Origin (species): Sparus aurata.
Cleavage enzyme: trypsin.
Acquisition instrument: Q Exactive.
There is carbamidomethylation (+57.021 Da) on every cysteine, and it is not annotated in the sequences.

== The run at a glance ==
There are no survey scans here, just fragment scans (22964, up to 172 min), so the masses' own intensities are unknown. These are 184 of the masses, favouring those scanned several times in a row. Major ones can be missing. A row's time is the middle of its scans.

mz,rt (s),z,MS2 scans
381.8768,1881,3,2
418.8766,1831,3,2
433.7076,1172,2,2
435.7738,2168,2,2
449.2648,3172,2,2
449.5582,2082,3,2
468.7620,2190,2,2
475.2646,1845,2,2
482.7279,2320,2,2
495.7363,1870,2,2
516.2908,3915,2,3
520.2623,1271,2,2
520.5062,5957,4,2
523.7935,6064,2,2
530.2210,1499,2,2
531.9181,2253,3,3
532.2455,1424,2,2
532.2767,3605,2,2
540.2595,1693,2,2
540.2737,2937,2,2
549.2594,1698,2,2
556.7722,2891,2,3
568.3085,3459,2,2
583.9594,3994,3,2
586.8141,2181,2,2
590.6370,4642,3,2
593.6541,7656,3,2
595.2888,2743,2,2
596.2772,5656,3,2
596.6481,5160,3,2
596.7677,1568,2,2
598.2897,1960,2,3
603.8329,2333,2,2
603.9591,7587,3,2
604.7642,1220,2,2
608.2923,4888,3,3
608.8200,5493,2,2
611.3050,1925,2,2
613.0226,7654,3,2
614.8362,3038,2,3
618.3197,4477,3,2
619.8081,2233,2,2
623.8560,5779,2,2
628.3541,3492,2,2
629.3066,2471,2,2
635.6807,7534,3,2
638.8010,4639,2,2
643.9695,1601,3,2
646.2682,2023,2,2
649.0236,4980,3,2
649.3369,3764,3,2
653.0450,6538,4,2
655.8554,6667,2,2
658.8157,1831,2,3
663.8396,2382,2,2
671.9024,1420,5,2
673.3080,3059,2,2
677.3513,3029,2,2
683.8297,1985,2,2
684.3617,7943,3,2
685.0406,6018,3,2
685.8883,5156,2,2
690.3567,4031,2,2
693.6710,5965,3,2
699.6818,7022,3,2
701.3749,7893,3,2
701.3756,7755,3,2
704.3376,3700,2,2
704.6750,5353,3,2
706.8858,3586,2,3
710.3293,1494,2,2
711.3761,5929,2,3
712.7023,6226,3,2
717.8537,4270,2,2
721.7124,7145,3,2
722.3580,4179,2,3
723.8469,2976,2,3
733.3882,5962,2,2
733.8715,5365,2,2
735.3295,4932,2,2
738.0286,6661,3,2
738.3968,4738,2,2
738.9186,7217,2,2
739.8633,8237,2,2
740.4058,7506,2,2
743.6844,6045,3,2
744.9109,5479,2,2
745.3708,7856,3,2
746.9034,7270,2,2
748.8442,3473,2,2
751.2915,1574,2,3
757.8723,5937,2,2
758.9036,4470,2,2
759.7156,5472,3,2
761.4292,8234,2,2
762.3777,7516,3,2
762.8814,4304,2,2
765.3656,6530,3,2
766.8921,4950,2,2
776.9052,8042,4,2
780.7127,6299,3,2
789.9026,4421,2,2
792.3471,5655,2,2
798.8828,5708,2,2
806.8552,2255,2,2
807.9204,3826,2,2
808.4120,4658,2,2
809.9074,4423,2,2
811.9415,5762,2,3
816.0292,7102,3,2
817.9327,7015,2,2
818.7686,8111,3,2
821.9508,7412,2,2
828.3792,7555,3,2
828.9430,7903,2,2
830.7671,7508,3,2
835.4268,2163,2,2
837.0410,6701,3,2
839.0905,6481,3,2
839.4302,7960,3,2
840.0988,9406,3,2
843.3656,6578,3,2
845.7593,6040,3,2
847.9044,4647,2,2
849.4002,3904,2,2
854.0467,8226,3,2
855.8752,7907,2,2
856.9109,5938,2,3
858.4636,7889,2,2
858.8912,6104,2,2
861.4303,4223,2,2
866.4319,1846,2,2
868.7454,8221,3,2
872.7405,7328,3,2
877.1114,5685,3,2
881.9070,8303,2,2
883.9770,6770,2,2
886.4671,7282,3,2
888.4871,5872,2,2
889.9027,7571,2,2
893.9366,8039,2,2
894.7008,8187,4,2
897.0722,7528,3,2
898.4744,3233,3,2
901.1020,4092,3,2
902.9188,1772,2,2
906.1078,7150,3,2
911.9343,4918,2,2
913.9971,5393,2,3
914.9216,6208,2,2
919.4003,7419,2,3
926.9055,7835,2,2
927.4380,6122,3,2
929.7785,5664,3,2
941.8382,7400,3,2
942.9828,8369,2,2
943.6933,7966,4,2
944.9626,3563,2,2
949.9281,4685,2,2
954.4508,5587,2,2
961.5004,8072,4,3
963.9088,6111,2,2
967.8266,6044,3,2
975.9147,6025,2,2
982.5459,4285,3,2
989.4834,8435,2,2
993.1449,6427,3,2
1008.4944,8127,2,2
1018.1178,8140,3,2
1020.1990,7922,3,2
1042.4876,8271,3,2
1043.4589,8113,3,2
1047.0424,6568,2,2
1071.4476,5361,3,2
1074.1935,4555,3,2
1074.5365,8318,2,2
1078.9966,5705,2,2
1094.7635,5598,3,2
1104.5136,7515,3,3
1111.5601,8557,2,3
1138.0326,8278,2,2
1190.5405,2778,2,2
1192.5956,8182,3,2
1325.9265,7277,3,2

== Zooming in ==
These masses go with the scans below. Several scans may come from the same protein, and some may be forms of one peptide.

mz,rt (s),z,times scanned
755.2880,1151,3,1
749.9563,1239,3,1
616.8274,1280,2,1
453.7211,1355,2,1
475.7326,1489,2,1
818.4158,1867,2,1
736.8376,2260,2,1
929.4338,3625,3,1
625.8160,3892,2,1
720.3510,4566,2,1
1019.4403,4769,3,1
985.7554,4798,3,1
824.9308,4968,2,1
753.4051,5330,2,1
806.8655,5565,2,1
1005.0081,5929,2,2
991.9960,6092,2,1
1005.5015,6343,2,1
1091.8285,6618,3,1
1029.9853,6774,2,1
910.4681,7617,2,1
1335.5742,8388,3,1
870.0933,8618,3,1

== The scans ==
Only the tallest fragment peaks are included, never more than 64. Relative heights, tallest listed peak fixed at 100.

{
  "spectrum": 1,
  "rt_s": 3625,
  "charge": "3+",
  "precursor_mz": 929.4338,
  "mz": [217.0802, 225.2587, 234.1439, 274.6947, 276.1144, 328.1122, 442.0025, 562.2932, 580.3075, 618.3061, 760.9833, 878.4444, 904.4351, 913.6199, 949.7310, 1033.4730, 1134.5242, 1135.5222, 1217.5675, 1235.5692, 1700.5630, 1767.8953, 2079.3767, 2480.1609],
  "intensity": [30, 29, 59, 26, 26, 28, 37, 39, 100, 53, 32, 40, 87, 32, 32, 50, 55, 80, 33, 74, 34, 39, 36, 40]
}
Likeliest peptide: HTEVLPAEEESESLTTEGTQGPTESK (0.90)
Protein: Enhancer of mRNA-decapping protein 4 (EDC4, A0A671V9L7)
Peaks accounted for:
  217.08 int. ES
  234.14 y2
  562.29 b5-H2O
  580.31 b5
  618.31 y6
  904.44 y9
  1033.47 y10
  1134.52 y11
  1135.52 b10
  1217.57 y12-H2O
  1235.57 y12

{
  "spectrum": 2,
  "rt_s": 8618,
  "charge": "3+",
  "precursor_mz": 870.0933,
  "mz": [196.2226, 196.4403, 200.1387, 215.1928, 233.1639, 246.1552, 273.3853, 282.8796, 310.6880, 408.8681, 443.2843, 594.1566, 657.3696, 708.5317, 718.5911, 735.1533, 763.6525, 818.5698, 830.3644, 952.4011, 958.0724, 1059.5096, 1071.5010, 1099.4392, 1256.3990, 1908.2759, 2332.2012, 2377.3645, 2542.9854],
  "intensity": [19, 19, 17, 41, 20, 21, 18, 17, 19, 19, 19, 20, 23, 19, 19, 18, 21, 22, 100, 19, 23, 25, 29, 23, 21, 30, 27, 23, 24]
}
Likeliest peptide: NLPAQATEYAFAFIQIPQDEDAR (0.60); alternatively something else (0.40)
Protein: Staphylococcal nuclease domain-containing protein (SND1, A0A671Z3A8), if the peptide is right
Peaks accounted for:
  200.14 a2
  246.16 y2
  830.36 y7
  1059.51 b10
  1071.50 y9

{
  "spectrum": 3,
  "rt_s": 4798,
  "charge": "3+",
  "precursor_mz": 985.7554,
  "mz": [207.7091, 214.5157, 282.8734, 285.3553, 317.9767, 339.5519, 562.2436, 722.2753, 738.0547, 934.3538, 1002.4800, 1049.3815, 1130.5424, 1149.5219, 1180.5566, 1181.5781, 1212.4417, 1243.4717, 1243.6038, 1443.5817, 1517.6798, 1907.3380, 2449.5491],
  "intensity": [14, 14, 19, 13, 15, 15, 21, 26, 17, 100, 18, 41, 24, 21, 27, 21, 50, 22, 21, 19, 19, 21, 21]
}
Likeliest peptide: NIGGKPDETAFVDNDGIYDPDCENDGK (0.60); alternatively something else (0.40)
Protein: Epithelial cell adhesion molecule (EPCAM, A0A671V6T6), if the peptide is right
Peaks accounted for:
  562.24 y5
  722.28 y6
  934.35 y8
  1049.38 y9
  1130.54 b11
  1212.44 y10

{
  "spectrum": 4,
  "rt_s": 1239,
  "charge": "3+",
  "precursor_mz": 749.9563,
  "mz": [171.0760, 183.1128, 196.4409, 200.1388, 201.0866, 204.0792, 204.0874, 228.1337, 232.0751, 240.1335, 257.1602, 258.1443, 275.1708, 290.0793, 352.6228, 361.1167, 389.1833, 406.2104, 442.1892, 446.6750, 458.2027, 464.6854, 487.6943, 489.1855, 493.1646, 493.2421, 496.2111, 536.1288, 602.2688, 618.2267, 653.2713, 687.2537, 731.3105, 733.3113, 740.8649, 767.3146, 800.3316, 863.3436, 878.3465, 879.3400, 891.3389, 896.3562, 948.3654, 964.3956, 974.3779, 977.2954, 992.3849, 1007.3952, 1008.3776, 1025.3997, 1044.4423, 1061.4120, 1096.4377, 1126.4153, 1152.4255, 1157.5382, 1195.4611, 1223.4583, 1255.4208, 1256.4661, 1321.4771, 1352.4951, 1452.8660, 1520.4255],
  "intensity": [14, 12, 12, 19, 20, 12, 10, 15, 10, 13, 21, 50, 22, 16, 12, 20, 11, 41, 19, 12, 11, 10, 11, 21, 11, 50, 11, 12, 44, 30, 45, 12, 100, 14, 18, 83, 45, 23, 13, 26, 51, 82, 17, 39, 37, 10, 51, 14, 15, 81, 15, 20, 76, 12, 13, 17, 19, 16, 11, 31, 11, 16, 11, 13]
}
Likeliest peptide: LCRGDECTCAEENCSMQK (0.99)
Protein: Complement C3-like (LOC115582874, A0A671YQN5)
Peaks accounted for:
  201.09 int. AE
  204.08 int. CA-CO
  232.08 int. CA
  257.16 y2-H2O
  258.14 y2-NH3
  275.17 y2
  290.08 int. EC
  361.12 int. CAE
  389.18 y3-NH3
  406.21 y3
  487.69 b8-H2O^2
  489.19 int. CRGD
  493.24 y4
  602.27 b5
  653.27 y5
  731.31 b6
  767.31 y6
  863.34 a7
  878.35 y7-H2O
  891.34 b7
  896.36 y7
  964.40 a8
  974.38 b8-H2O
  992.38 b8
  1007.40 y8-H2O
  1008.38 y8-NH3
  1025.40 y8
  1096.44 y9
  1152.43 b9
  1195.46 a10
  1223.46 b10
  1256.47 y10
  1352.50 b11

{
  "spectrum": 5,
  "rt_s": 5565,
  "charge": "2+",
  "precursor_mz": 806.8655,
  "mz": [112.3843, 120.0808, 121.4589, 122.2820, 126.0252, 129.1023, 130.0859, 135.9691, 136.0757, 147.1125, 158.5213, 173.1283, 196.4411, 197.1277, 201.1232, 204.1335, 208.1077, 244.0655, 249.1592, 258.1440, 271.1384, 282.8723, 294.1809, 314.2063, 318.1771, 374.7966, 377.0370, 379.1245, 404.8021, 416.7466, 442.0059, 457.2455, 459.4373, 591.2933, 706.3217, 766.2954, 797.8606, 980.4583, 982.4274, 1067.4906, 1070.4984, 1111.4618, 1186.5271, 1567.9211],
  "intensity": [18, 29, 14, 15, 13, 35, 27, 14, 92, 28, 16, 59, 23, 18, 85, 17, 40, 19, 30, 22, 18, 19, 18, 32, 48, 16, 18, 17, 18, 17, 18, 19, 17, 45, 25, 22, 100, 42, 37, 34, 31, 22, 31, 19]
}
Likeliest peptide: QPLYEFEDCLGGGK (0.99)
Protein: Ubiquitin-like modifier-activating enzyme ATG7 (ATG7, A0A671W3V5)
Peaks accounted for:
  120.08 immonium F
  129.10 y1-H2O
  130.09 y1-NH3
  136.08 immonium Y
  147.11 y1
  204.13 y2
  208.11 b2-H2O
  318.18 y4
  591.29 y6
  706.32 y7
  797.86 p-H2O^2
  982.43 y9
  1111.46 y10

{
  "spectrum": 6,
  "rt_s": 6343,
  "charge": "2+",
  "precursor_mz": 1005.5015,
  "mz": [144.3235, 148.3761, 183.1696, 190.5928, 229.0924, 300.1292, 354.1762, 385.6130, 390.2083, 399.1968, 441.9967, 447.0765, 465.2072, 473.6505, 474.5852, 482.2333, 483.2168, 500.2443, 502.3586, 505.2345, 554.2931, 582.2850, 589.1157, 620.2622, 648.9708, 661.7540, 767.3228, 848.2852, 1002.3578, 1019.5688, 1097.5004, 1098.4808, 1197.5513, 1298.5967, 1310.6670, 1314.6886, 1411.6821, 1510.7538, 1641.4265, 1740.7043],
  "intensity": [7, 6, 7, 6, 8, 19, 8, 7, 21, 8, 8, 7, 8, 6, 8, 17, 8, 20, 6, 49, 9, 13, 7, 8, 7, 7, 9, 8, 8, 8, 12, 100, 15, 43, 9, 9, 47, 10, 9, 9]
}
Likeliest peptide: TVNNAVITVPAYFN(deam)DSQR (0.99)
Protein: Heat shock protein 8 (HSPA8, A0A671U983)
Peaks accounted for:
  229.09 int. NN
  300.13 int. NNA
  390.21 y3
  399.20 int. VNNA
  482.23 b5-H2O
  483.22 b5-NH3
  500.24 b5
  505.23 y4
  582.29 b6-NH3
  620.26 y5
  767.32 y6
  1098.48 y9
  1197.55 y10
  1298.60 y11
  1411.68 y12
  1510.75 y13

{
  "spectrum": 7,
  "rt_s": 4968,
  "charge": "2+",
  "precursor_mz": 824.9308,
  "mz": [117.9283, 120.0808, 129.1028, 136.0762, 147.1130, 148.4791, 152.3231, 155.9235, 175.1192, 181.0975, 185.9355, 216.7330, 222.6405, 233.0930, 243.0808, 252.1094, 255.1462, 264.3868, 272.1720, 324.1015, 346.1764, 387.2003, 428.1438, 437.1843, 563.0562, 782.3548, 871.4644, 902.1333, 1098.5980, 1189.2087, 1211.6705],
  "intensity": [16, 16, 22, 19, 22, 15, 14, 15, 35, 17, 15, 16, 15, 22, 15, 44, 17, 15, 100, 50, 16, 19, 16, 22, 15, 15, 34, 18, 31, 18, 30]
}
Likeliest peptide: YCLINIDIQKPDR via the M+1 peak (0.99)
Protein: Prolyl endopeptidase (LOC115579481, A0A671VWZ2)
Peaks accounted for:
  136.08 immonium Y
  175.12 y1
  324.10 b2
  387.20 y3
  437.18 b3
  871.46 y7
  1098.60 y9
  1211.67 y10

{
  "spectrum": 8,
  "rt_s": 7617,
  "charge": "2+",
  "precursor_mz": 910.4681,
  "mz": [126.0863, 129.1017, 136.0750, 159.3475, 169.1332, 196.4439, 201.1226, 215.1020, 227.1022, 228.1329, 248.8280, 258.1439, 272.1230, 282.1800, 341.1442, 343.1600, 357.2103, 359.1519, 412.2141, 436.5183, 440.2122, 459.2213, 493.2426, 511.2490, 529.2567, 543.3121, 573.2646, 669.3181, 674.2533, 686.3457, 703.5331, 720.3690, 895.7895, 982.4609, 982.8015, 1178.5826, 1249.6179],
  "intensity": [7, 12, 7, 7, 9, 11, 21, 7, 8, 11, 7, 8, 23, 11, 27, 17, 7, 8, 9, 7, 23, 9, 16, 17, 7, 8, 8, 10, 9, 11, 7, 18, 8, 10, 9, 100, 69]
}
Likeliest peptide: ISVDGVAPVFDNIMSQK (0.90)
Protein: Cathepsin D (CTSDb, A0A024CHZ8)
Peaks accounted for:
  129.10 y1-H2O
  201.12 b2
  215.10 int. VD
  228.13 int. NI
  258.14 y2-NH3
  272.12 int. VDG
  282.18 b3-H2O
  343.16 int. DNI
  359.15 int. SVDG
  459.22 int. PVFD
  493.24 y4
  573.26 int. PVFDN
  686.35 int. PVFDNI
  720.37 y6
  982.46 y8
  1178.58 y10
  1249.62 y11

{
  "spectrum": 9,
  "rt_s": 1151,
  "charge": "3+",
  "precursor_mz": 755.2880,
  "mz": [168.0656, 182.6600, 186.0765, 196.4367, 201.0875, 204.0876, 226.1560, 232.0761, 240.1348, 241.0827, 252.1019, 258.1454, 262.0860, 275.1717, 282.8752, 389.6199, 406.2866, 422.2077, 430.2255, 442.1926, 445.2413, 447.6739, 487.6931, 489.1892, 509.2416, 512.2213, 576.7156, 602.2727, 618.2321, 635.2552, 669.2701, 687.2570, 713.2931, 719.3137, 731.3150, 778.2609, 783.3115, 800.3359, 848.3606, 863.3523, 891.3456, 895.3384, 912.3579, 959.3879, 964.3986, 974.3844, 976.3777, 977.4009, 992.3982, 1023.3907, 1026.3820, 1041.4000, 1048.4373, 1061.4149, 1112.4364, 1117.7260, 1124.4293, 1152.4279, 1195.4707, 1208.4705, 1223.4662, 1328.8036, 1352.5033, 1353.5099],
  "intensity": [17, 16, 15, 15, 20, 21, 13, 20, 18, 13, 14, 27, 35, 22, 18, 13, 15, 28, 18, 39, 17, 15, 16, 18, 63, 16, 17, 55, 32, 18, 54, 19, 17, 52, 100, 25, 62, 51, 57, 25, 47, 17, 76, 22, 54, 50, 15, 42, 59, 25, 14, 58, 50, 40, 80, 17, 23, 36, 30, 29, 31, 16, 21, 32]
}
Against scan 4, the neutral mass is about 16.00 Da heavier. The peaks in common include that scan's b5, b6, b7, b8, b9, b10, b11 and y2. Moved by the same mass: that scan's y3 to 422.21, y4 to 509.24, y5 to 669.27, y6 to 783.31, y7 to 912.36.
Likeliest peptide: LCRGDECTCAEENCSM(ox)QK (0.99)
Protein: Complement C3-like (LOC115582874, A0A671YQN5)
Peaks accounted for:
  201.09 int. AE
  232.08 int. CA
  258.15 y2-NH3
  262.09 int. CT
  275.17 y2
  422.21 y3
  430.23 b3
  445.24 y4-CH4SO
  447.67 y7-H2O^2
  487.69 b8-H2O^2
  489.19 int. CRGD
  509.24 y4
  576.72 b9^2
  602.27 b5
  669.27 y5
  687.26 y11^2
  719.31 y6-CH4SO
  731.32 b6
  783.31 y6
  848.36 y7-CH4SO
  863.35 a7
  891.35 b7
  895.34 y7-NH3
  912.36 y7
  964.40 a8
  974.38 b8-H2O
  977.40 y8-CH4SO
  992.40 b8
  1023.39 y8-H2O
  1041.40 y8
  1048.44 y9-CH4SO
  1112.44 y9
  1124.43 a9
  1152.43 b9
  1195.47 a10
  1208.47 y10-CH4SO
  1223.47 b10
  1352.50 b11
  1353.51 b11 M+1

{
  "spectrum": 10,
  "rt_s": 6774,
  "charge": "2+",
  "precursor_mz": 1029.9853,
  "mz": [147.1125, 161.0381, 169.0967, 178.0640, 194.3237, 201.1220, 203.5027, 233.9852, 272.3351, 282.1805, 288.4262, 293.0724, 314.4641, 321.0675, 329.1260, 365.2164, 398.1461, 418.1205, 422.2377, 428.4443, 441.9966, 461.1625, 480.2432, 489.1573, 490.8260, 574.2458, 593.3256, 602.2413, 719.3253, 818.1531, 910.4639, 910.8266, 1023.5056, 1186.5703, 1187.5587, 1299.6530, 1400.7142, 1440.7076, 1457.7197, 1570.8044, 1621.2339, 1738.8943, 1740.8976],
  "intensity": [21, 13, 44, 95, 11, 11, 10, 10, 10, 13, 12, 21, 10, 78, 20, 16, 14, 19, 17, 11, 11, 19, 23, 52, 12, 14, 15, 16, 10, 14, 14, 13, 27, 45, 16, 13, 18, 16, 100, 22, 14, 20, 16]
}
Likeliest peptide: CCPAIGTLYNTNTLDAFK (0.99)
Protein: Ubiquitin-like modifier-activating enzyme ATG7 (ATG7, A0A671W3V5)
Peaks accounted for:
  147.11 y1
  169.10 int. PA
  282.18 int. PAI
  293.07 a2
  321.07 b2
  329.13 int. CPA
  365.22 y3
  418.12 b3
  461.16 a4
  480.24 y4
  489.16 b4
  574.25 a5
  593.33 y5
  602.24 b5
  1023.51 y9
  1186.57 y10
  1299.65 y11
  1440.71 y13-NH3
  1457.72 y13
  1570.80 y14
  1738.89 y16

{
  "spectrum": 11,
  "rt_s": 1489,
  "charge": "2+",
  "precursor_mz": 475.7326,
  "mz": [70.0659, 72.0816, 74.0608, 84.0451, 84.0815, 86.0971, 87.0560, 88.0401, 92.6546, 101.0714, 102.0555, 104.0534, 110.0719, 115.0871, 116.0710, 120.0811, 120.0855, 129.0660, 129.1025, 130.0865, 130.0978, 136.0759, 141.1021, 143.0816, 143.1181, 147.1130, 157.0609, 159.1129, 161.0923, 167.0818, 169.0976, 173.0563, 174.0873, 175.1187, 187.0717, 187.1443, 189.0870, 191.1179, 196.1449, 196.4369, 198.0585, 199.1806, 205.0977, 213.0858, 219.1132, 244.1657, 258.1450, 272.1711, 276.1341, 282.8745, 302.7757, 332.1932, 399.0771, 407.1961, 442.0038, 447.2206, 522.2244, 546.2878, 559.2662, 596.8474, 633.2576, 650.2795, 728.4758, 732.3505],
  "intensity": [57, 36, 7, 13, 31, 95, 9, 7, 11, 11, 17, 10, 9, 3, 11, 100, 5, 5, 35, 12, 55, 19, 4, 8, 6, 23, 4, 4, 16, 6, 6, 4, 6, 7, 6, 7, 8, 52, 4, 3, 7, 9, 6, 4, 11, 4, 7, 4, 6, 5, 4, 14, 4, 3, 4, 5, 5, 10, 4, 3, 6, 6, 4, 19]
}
Likeliest peptide: AFGEVDGQK (0.99)
Protein: GTPase IMAP family member 9-like (LOC115573200, A0A671X9P4)
Peaks accounted for:
  72.08 immonium V
  84.05 immonium E-H2O
  84.08 immonium K-NH3
  88.04 immonium D
  101.07 immonium Q
  102.06 immonium E
  120.08 immonium F
  129.10 y1-H2O
  130.09 y1-NH3
  147.11 y1
  191.12 a2
  219.11 b2
  258.15 y2-NH3
  276.13 b3
  332.19 y3
  447.22 y4
  546.29 y5
  732.35 y7

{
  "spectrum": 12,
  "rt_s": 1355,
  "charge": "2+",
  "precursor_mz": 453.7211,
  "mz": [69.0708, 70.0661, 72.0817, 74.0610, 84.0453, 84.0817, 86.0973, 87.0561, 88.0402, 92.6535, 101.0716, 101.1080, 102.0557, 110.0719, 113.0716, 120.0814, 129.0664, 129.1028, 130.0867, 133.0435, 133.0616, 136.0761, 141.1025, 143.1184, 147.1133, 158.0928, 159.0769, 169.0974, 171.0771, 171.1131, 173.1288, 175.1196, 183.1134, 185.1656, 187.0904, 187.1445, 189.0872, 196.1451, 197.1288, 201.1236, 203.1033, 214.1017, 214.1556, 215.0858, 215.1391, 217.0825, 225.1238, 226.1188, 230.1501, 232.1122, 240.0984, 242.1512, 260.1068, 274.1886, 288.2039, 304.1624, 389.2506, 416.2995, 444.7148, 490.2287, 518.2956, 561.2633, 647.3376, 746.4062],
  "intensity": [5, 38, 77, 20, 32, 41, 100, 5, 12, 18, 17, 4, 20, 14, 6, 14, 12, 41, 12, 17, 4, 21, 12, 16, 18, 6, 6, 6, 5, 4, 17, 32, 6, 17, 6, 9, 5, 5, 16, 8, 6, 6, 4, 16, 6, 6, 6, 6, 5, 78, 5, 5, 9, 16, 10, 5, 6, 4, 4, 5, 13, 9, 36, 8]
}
Likeliest peptide: CVEETLR (0.90)
Protein: Thioredoxin-dependent peroxide reductase, mitochondrial (PRDX3, A0A671XM95)
Peaks accounted for:
  72.08 immonium V
  74.06 immonium T
  84.05 immonium E-H2O
  86.10 immonium L/I
  102.06 immonium E
  133.04 a1
  158.09 y1-NH3
  175.12 y1
  232.11 a2
  260.11 b2
  288.20 y2
  389.25 y3
  444.71 p-H2O^2
  518.30 y4
  647.34 y5
  746.41 y6

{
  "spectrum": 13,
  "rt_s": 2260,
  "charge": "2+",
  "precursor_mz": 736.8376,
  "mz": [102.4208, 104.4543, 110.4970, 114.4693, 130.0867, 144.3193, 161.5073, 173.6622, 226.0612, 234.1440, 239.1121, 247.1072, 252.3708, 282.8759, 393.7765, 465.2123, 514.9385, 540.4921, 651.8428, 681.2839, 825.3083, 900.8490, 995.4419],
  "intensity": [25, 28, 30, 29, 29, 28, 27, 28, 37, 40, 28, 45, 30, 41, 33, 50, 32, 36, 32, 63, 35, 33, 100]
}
Likeliest peptide: QYSVNTVTDCASK (0.90)
Protein: Plasminogen (PLG, A0A671V3J7)
Peaks accounted for:
  130.09 y1-NH3
  234.14 y2
  465.21 y4
  681.28 y6
  995.44 y9

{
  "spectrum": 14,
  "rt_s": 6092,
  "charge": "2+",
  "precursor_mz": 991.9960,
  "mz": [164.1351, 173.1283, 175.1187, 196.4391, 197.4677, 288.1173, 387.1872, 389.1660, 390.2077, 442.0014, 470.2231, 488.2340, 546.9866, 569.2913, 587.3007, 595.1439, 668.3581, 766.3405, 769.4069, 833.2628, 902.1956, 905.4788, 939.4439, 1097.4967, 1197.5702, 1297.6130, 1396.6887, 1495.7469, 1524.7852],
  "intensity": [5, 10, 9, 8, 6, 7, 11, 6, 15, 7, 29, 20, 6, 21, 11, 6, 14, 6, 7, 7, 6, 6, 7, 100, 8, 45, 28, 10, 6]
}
Likeliest peptide: TVTDAVVTVPAYFNDSQR (0.90)
Protein: a variant or close relative of Heat shock protein 8 (HSPA8, A0A671U983)
Peaks accounted for:
  173.13 a2
  175.12 y1
  288.12 int. TDA
  387.19 int. VTDA
  390.21 y3
  470.22 b5-H2O
  488.23 b5
  569.29 b6-H2O
  587.30 b6
  668.36 b7-H2O
  766.34 y6
  769.41 b8-H2O
  1097.50 y9
  1297.61 y11
  1396.69 y12
  1495.75 y13

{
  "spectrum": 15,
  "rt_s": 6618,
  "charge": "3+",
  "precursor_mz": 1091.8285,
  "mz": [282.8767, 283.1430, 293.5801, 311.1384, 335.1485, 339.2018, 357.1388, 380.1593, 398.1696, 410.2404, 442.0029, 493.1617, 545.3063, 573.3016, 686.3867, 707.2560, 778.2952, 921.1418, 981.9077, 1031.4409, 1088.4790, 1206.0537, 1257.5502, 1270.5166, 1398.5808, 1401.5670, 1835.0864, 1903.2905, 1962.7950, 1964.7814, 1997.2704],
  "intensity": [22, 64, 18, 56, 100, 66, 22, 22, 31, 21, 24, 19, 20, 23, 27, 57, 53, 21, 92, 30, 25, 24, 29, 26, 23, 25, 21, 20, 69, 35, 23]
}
Likeliest peptide: YFSEPLQAYIVPSGDAHQSEYIAPCDCR (0.90)
Protein: Xaa-Pro aminopeptidase 1 (XPNPEP1, A0A671WIK1)
Peaks accounted for:
  283.14 a2
  311.14 b2
  335.15 y2
  339.20 int. PLQ
  357.14 int. PSGD
  380.16 b3-H2O
  398.17 b3
  410.24 int. PLQA
  573.30 int. PLQAY
  686.39 int. PLQAYI
  707.26 y5
  778.30 y6
  981.91 y17^2
  1031.44 y18^2
  1270.52 y10
  1398.58 y11
  1962.80 y17

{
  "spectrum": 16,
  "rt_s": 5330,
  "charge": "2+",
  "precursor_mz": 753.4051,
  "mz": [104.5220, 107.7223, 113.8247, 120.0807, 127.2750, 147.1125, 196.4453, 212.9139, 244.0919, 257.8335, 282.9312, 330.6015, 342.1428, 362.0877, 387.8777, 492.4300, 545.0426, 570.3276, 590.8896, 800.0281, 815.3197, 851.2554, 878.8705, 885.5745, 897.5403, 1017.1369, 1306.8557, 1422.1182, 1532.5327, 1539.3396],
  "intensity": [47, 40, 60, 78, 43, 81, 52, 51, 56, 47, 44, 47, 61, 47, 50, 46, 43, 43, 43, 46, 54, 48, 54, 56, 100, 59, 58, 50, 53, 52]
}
Likeliest peptide: unidentified

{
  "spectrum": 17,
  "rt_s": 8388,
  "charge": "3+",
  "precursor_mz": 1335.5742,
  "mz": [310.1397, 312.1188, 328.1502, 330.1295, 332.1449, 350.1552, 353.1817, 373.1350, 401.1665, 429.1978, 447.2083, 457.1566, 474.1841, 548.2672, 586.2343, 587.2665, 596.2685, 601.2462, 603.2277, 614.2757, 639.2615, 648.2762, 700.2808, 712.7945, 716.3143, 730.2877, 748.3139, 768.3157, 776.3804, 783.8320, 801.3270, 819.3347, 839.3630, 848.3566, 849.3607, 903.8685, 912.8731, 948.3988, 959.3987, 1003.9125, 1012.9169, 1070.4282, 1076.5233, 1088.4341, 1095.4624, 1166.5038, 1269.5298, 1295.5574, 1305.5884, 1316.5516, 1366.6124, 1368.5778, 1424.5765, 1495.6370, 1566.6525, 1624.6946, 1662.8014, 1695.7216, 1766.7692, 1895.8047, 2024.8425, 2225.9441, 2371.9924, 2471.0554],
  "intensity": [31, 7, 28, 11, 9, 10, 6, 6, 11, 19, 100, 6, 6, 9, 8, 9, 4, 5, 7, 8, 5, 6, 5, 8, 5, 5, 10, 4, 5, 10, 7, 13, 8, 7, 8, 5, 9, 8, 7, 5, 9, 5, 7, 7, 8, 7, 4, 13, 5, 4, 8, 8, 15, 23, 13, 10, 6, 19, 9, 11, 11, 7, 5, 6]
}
Likeliest peptide: none found

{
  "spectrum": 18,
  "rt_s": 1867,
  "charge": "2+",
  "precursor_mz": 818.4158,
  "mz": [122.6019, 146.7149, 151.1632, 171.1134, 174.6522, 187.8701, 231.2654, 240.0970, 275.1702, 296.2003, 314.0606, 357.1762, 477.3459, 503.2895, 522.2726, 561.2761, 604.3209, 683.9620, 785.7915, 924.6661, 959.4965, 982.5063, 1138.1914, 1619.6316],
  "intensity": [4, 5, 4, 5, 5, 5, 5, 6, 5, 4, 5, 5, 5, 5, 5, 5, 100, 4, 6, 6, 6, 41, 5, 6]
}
Likeliest peptide: unassigned

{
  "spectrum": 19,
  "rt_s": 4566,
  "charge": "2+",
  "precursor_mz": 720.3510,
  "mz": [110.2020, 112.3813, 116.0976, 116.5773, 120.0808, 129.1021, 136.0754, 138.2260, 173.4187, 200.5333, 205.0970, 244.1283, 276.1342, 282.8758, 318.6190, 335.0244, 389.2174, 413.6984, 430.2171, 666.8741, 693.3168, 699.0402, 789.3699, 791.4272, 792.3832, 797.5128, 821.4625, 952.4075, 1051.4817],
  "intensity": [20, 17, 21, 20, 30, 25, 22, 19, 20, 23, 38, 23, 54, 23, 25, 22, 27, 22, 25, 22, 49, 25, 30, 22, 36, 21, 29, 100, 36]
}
Likeliest peptide: GFALVCVGSEASSR (0.90)
Protein: Cleavage and polyadenylation specificity factor subunit 6 (CPSF6, A0A671VVN9)
Peaks accounted for:
  120.08 immonium F
  205.10 b2
  244.13 int. VGS
  276.13 b3
  389.22 b4
  693.32 y7
  792.38 y8
  952.41 y9
  1051.48 y10

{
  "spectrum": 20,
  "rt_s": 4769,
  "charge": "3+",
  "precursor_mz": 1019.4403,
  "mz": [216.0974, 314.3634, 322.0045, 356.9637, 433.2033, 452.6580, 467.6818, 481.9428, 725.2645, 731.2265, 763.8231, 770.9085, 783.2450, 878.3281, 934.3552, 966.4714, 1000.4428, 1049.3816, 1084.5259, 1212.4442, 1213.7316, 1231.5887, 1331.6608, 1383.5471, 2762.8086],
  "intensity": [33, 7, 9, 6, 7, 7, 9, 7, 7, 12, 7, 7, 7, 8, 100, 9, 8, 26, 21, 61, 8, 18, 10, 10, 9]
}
Likeliest peptide: TNIGGKPDETAFVDNDGIYDPDCENDGK (0.90)
Protein: Epithelial cell adhesion molecule (EPCAM, A0A671V6T6)
Peaks accounted for:
  216.10 b2
  433.20 y4
  467.68 y8^2
  731.23 int. PDCEND
  934.36 y8
  1049.38 y9
  1084.53 b11
  1212.44 y10
  1231.59 b12

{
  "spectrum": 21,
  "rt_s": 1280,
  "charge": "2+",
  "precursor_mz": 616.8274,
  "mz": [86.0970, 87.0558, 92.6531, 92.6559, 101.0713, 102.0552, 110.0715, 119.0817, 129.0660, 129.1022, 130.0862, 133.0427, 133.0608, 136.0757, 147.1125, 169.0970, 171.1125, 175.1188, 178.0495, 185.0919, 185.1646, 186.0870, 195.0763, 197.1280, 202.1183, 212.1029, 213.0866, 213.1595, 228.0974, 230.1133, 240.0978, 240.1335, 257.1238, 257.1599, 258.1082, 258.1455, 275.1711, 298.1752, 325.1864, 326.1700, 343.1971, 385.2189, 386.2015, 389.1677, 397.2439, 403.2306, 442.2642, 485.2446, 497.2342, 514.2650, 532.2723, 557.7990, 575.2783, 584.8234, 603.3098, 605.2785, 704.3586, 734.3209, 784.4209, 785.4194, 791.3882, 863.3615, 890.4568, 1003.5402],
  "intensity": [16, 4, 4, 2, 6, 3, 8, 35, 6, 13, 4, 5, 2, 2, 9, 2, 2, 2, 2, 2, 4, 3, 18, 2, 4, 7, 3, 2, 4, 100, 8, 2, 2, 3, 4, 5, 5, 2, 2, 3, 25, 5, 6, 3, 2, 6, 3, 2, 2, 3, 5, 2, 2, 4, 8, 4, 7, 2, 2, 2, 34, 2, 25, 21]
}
Likeliest peptide: TQIGNTQTELK (0.90)
Protein: Ganglioside-induced differentiation-associated protein 1 (GDAP1, A0A671XHR4)
Peaks accounted for:
  86.10 immonium L/I
  87.06 immonium N
  101.07 immonium Q
  102.06 immonium E
  129.10 y1-H2O
  130.09 y1-NH3
  147.11 y1
  171.11 int. IG
  202.12 a2
  212.10 b2-H2O
  213.09 b2-NH3
  230.11 b2
  325.19 b3-H2O
  326.17 b3-NH3
  343.20 b3
  386.20 int. IGNT
  497.23 b5-NH3
  514.27 b5
  890.46 y8
  1003.54 y9

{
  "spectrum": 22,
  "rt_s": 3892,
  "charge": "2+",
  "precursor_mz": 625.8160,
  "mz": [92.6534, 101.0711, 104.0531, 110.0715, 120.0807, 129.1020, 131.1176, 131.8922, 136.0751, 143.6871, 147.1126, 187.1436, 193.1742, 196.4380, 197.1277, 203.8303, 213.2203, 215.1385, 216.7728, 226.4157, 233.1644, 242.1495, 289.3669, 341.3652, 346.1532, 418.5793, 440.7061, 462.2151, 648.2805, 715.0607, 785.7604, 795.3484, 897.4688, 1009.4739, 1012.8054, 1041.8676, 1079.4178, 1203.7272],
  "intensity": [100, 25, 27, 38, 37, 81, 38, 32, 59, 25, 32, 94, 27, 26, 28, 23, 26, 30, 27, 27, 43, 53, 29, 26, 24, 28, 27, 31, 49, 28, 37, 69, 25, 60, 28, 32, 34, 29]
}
Likeliest peptide: IQTIFGEEADK (0.99)
Protein: GTPase IMAP family member 9-like (LOC115573200, A0A671X9P4)
Peaks accounted for:
  101.07 immonium Q
  120.08 immonium F
  129.10 y1-H2O
  147.11 y1
  242.15 b2
  462.22 y4
  648.28 y6
  795.35 y7
  1009.47 y9

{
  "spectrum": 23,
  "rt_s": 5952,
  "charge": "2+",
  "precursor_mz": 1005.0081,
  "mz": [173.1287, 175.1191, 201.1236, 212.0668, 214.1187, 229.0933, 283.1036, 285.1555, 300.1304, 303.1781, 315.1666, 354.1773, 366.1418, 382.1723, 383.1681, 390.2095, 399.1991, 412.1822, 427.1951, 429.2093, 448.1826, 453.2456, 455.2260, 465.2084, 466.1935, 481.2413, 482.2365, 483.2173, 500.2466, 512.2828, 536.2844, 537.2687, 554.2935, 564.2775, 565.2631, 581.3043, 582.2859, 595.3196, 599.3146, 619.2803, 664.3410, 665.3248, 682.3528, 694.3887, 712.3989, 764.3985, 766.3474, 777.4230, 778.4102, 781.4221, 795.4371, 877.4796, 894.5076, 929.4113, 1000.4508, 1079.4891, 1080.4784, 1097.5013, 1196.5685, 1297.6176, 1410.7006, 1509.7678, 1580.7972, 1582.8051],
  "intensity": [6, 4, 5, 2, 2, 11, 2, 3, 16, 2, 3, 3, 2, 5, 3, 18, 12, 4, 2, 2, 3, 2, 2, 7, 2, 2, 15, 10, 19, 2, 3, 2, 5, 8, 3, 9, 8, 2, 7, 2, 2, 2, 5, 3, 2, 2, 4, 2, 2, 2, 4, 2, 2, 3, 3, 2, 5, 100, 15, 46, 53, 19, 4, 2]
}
Relative to scan 6, the neutral mass is about 0.99 Da lighter. The peaks in common include that scan's b5 and y3. Shifted by that mass: scan 6's y5 to 619.28, y6 to 766.35, y9 to 1097.50, y10 to 1196.57, y11 to 1297.62.
Likeliest peptide: TVNNAVITVPAYFNDSQR (0.99)
Protein: Heat shock protein 8 (HSPA8, A0A671U983)
Peaks accounted for:
  173.13 a2
  175.12 y1
  201.12 b2
  214.12 int. VN
  229.09 int. NN
  285.16 int. NAV
  300.13 int. NNA
  303.18 y2
  315.17 b3
  390.21 y3
  399.20 int. VNNA
  412.18 b4-NH3
  429.21 b4
  482.24 b5-H2O
  483.22 b5-NH3
  500.25 b5
  581.30 b6-H2O
  582.29 b6-NH3
  599.31 b6
  619.28 y5
  694.39 b7-H2O
  712.40 b7
  766.35 y6
  795.44 b8-H2O
  894.51 b9-H2O
  929.41 y7
  1000.45 y8
  1079.49 y9-H2O
  1080.48 y9-NH3
  1097.50 y9
  1196.57 y10
  1297.62 y11
  1410.70 y12
  1509.77 y13
  1580.80 y14

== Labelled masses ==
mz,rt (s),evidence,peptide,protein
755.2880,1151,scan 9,LCRGDECTCAEENCSM(ox)QK,Complement C3-like (A0A671YQN5)
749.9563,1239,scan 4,LCRGDECTCAEENCSMQK,Complement C3-like (A0A671YQN5)
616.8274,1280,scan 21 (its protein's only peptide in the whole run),TQIGNTQTELK,GDAP1 (rests on one peptide)
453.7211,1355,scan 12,CVEETLR,PRDX3
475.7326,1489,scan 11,AFGEVDGQK,GTPase IMAP family member 9-like (A0A671X9P4)
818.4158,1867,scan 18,unassigned,-
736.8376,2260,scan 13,QYSVNTVTDCASK,PLG
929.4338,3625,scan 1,HTEVLPAEEESESLTTEGTQGPTESK,EDC4
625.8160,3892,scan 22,IQTIFGEEADK,GTPase IMAP family member 9-like (A0A671X9P4)
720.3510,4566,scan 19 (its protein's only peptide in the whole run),GFALVCVGSEASSR,CPSF6 (rests on one peptide)
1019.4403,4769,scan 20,TNIGGKPDETAFVDNDGIYDPDCENDGK,EPCAM
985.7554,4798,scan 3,NIGGKPDETAFVDNDGIYDPDCENDGK (uncertain),"EPCAM, if the peptide is right"
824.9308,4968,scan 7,YCLINIDIQKPDR via the M+1 peak,Prolyl endopeptidase (A0A671VWZ2)
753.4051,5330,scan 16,unassigned,-
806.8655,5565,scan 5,QPLYEFEDCLGGGK,ATG7
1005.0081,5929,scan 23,TVNNAVITVPAYFNDSQR,HSPA8
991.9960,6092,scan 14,TVTDAVVTVPAYFNDSQR,a variant or close relative of HSPA8
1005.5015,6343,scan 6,TVNNAVITVPAYFN(deam)DSQR,HSPA8
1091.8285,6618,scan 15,YFSEPLQAYIVPSGDAHQSEYIAPCDCR,XPNPEP1
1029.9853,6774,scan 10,CCPAIGTLYNTNTLDAFK,ATG7
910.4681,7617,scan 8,ISVDGVAPVFDNIMSQK,CTSDb
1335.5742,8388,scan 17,unassigned,-
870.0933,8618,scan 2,NLPAQATEYAFAFIQIPQDEDAR (uncertain),"SND1, if the peptide is right"

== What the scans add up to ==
- Scans 5 and 10: 2 peptides of Ubiquitin-like modifier-activating enzyme ATG7 (ATG7, A0A671W3V5). These scans cover residues 84-101 and 401-414 of its 720 residues.
- Scans 6, 14 and 23: 2 peptides of Heat shock protein 8 (HSPA8, A0A671U983) or of its close relatives.
- Scans 11 and 22: 2 peptides of GTPase IMAP family member 9-like (LOC115573200, A0A671X9P4). These scans cover residues 74-82 and 139-149 of its 379 residues.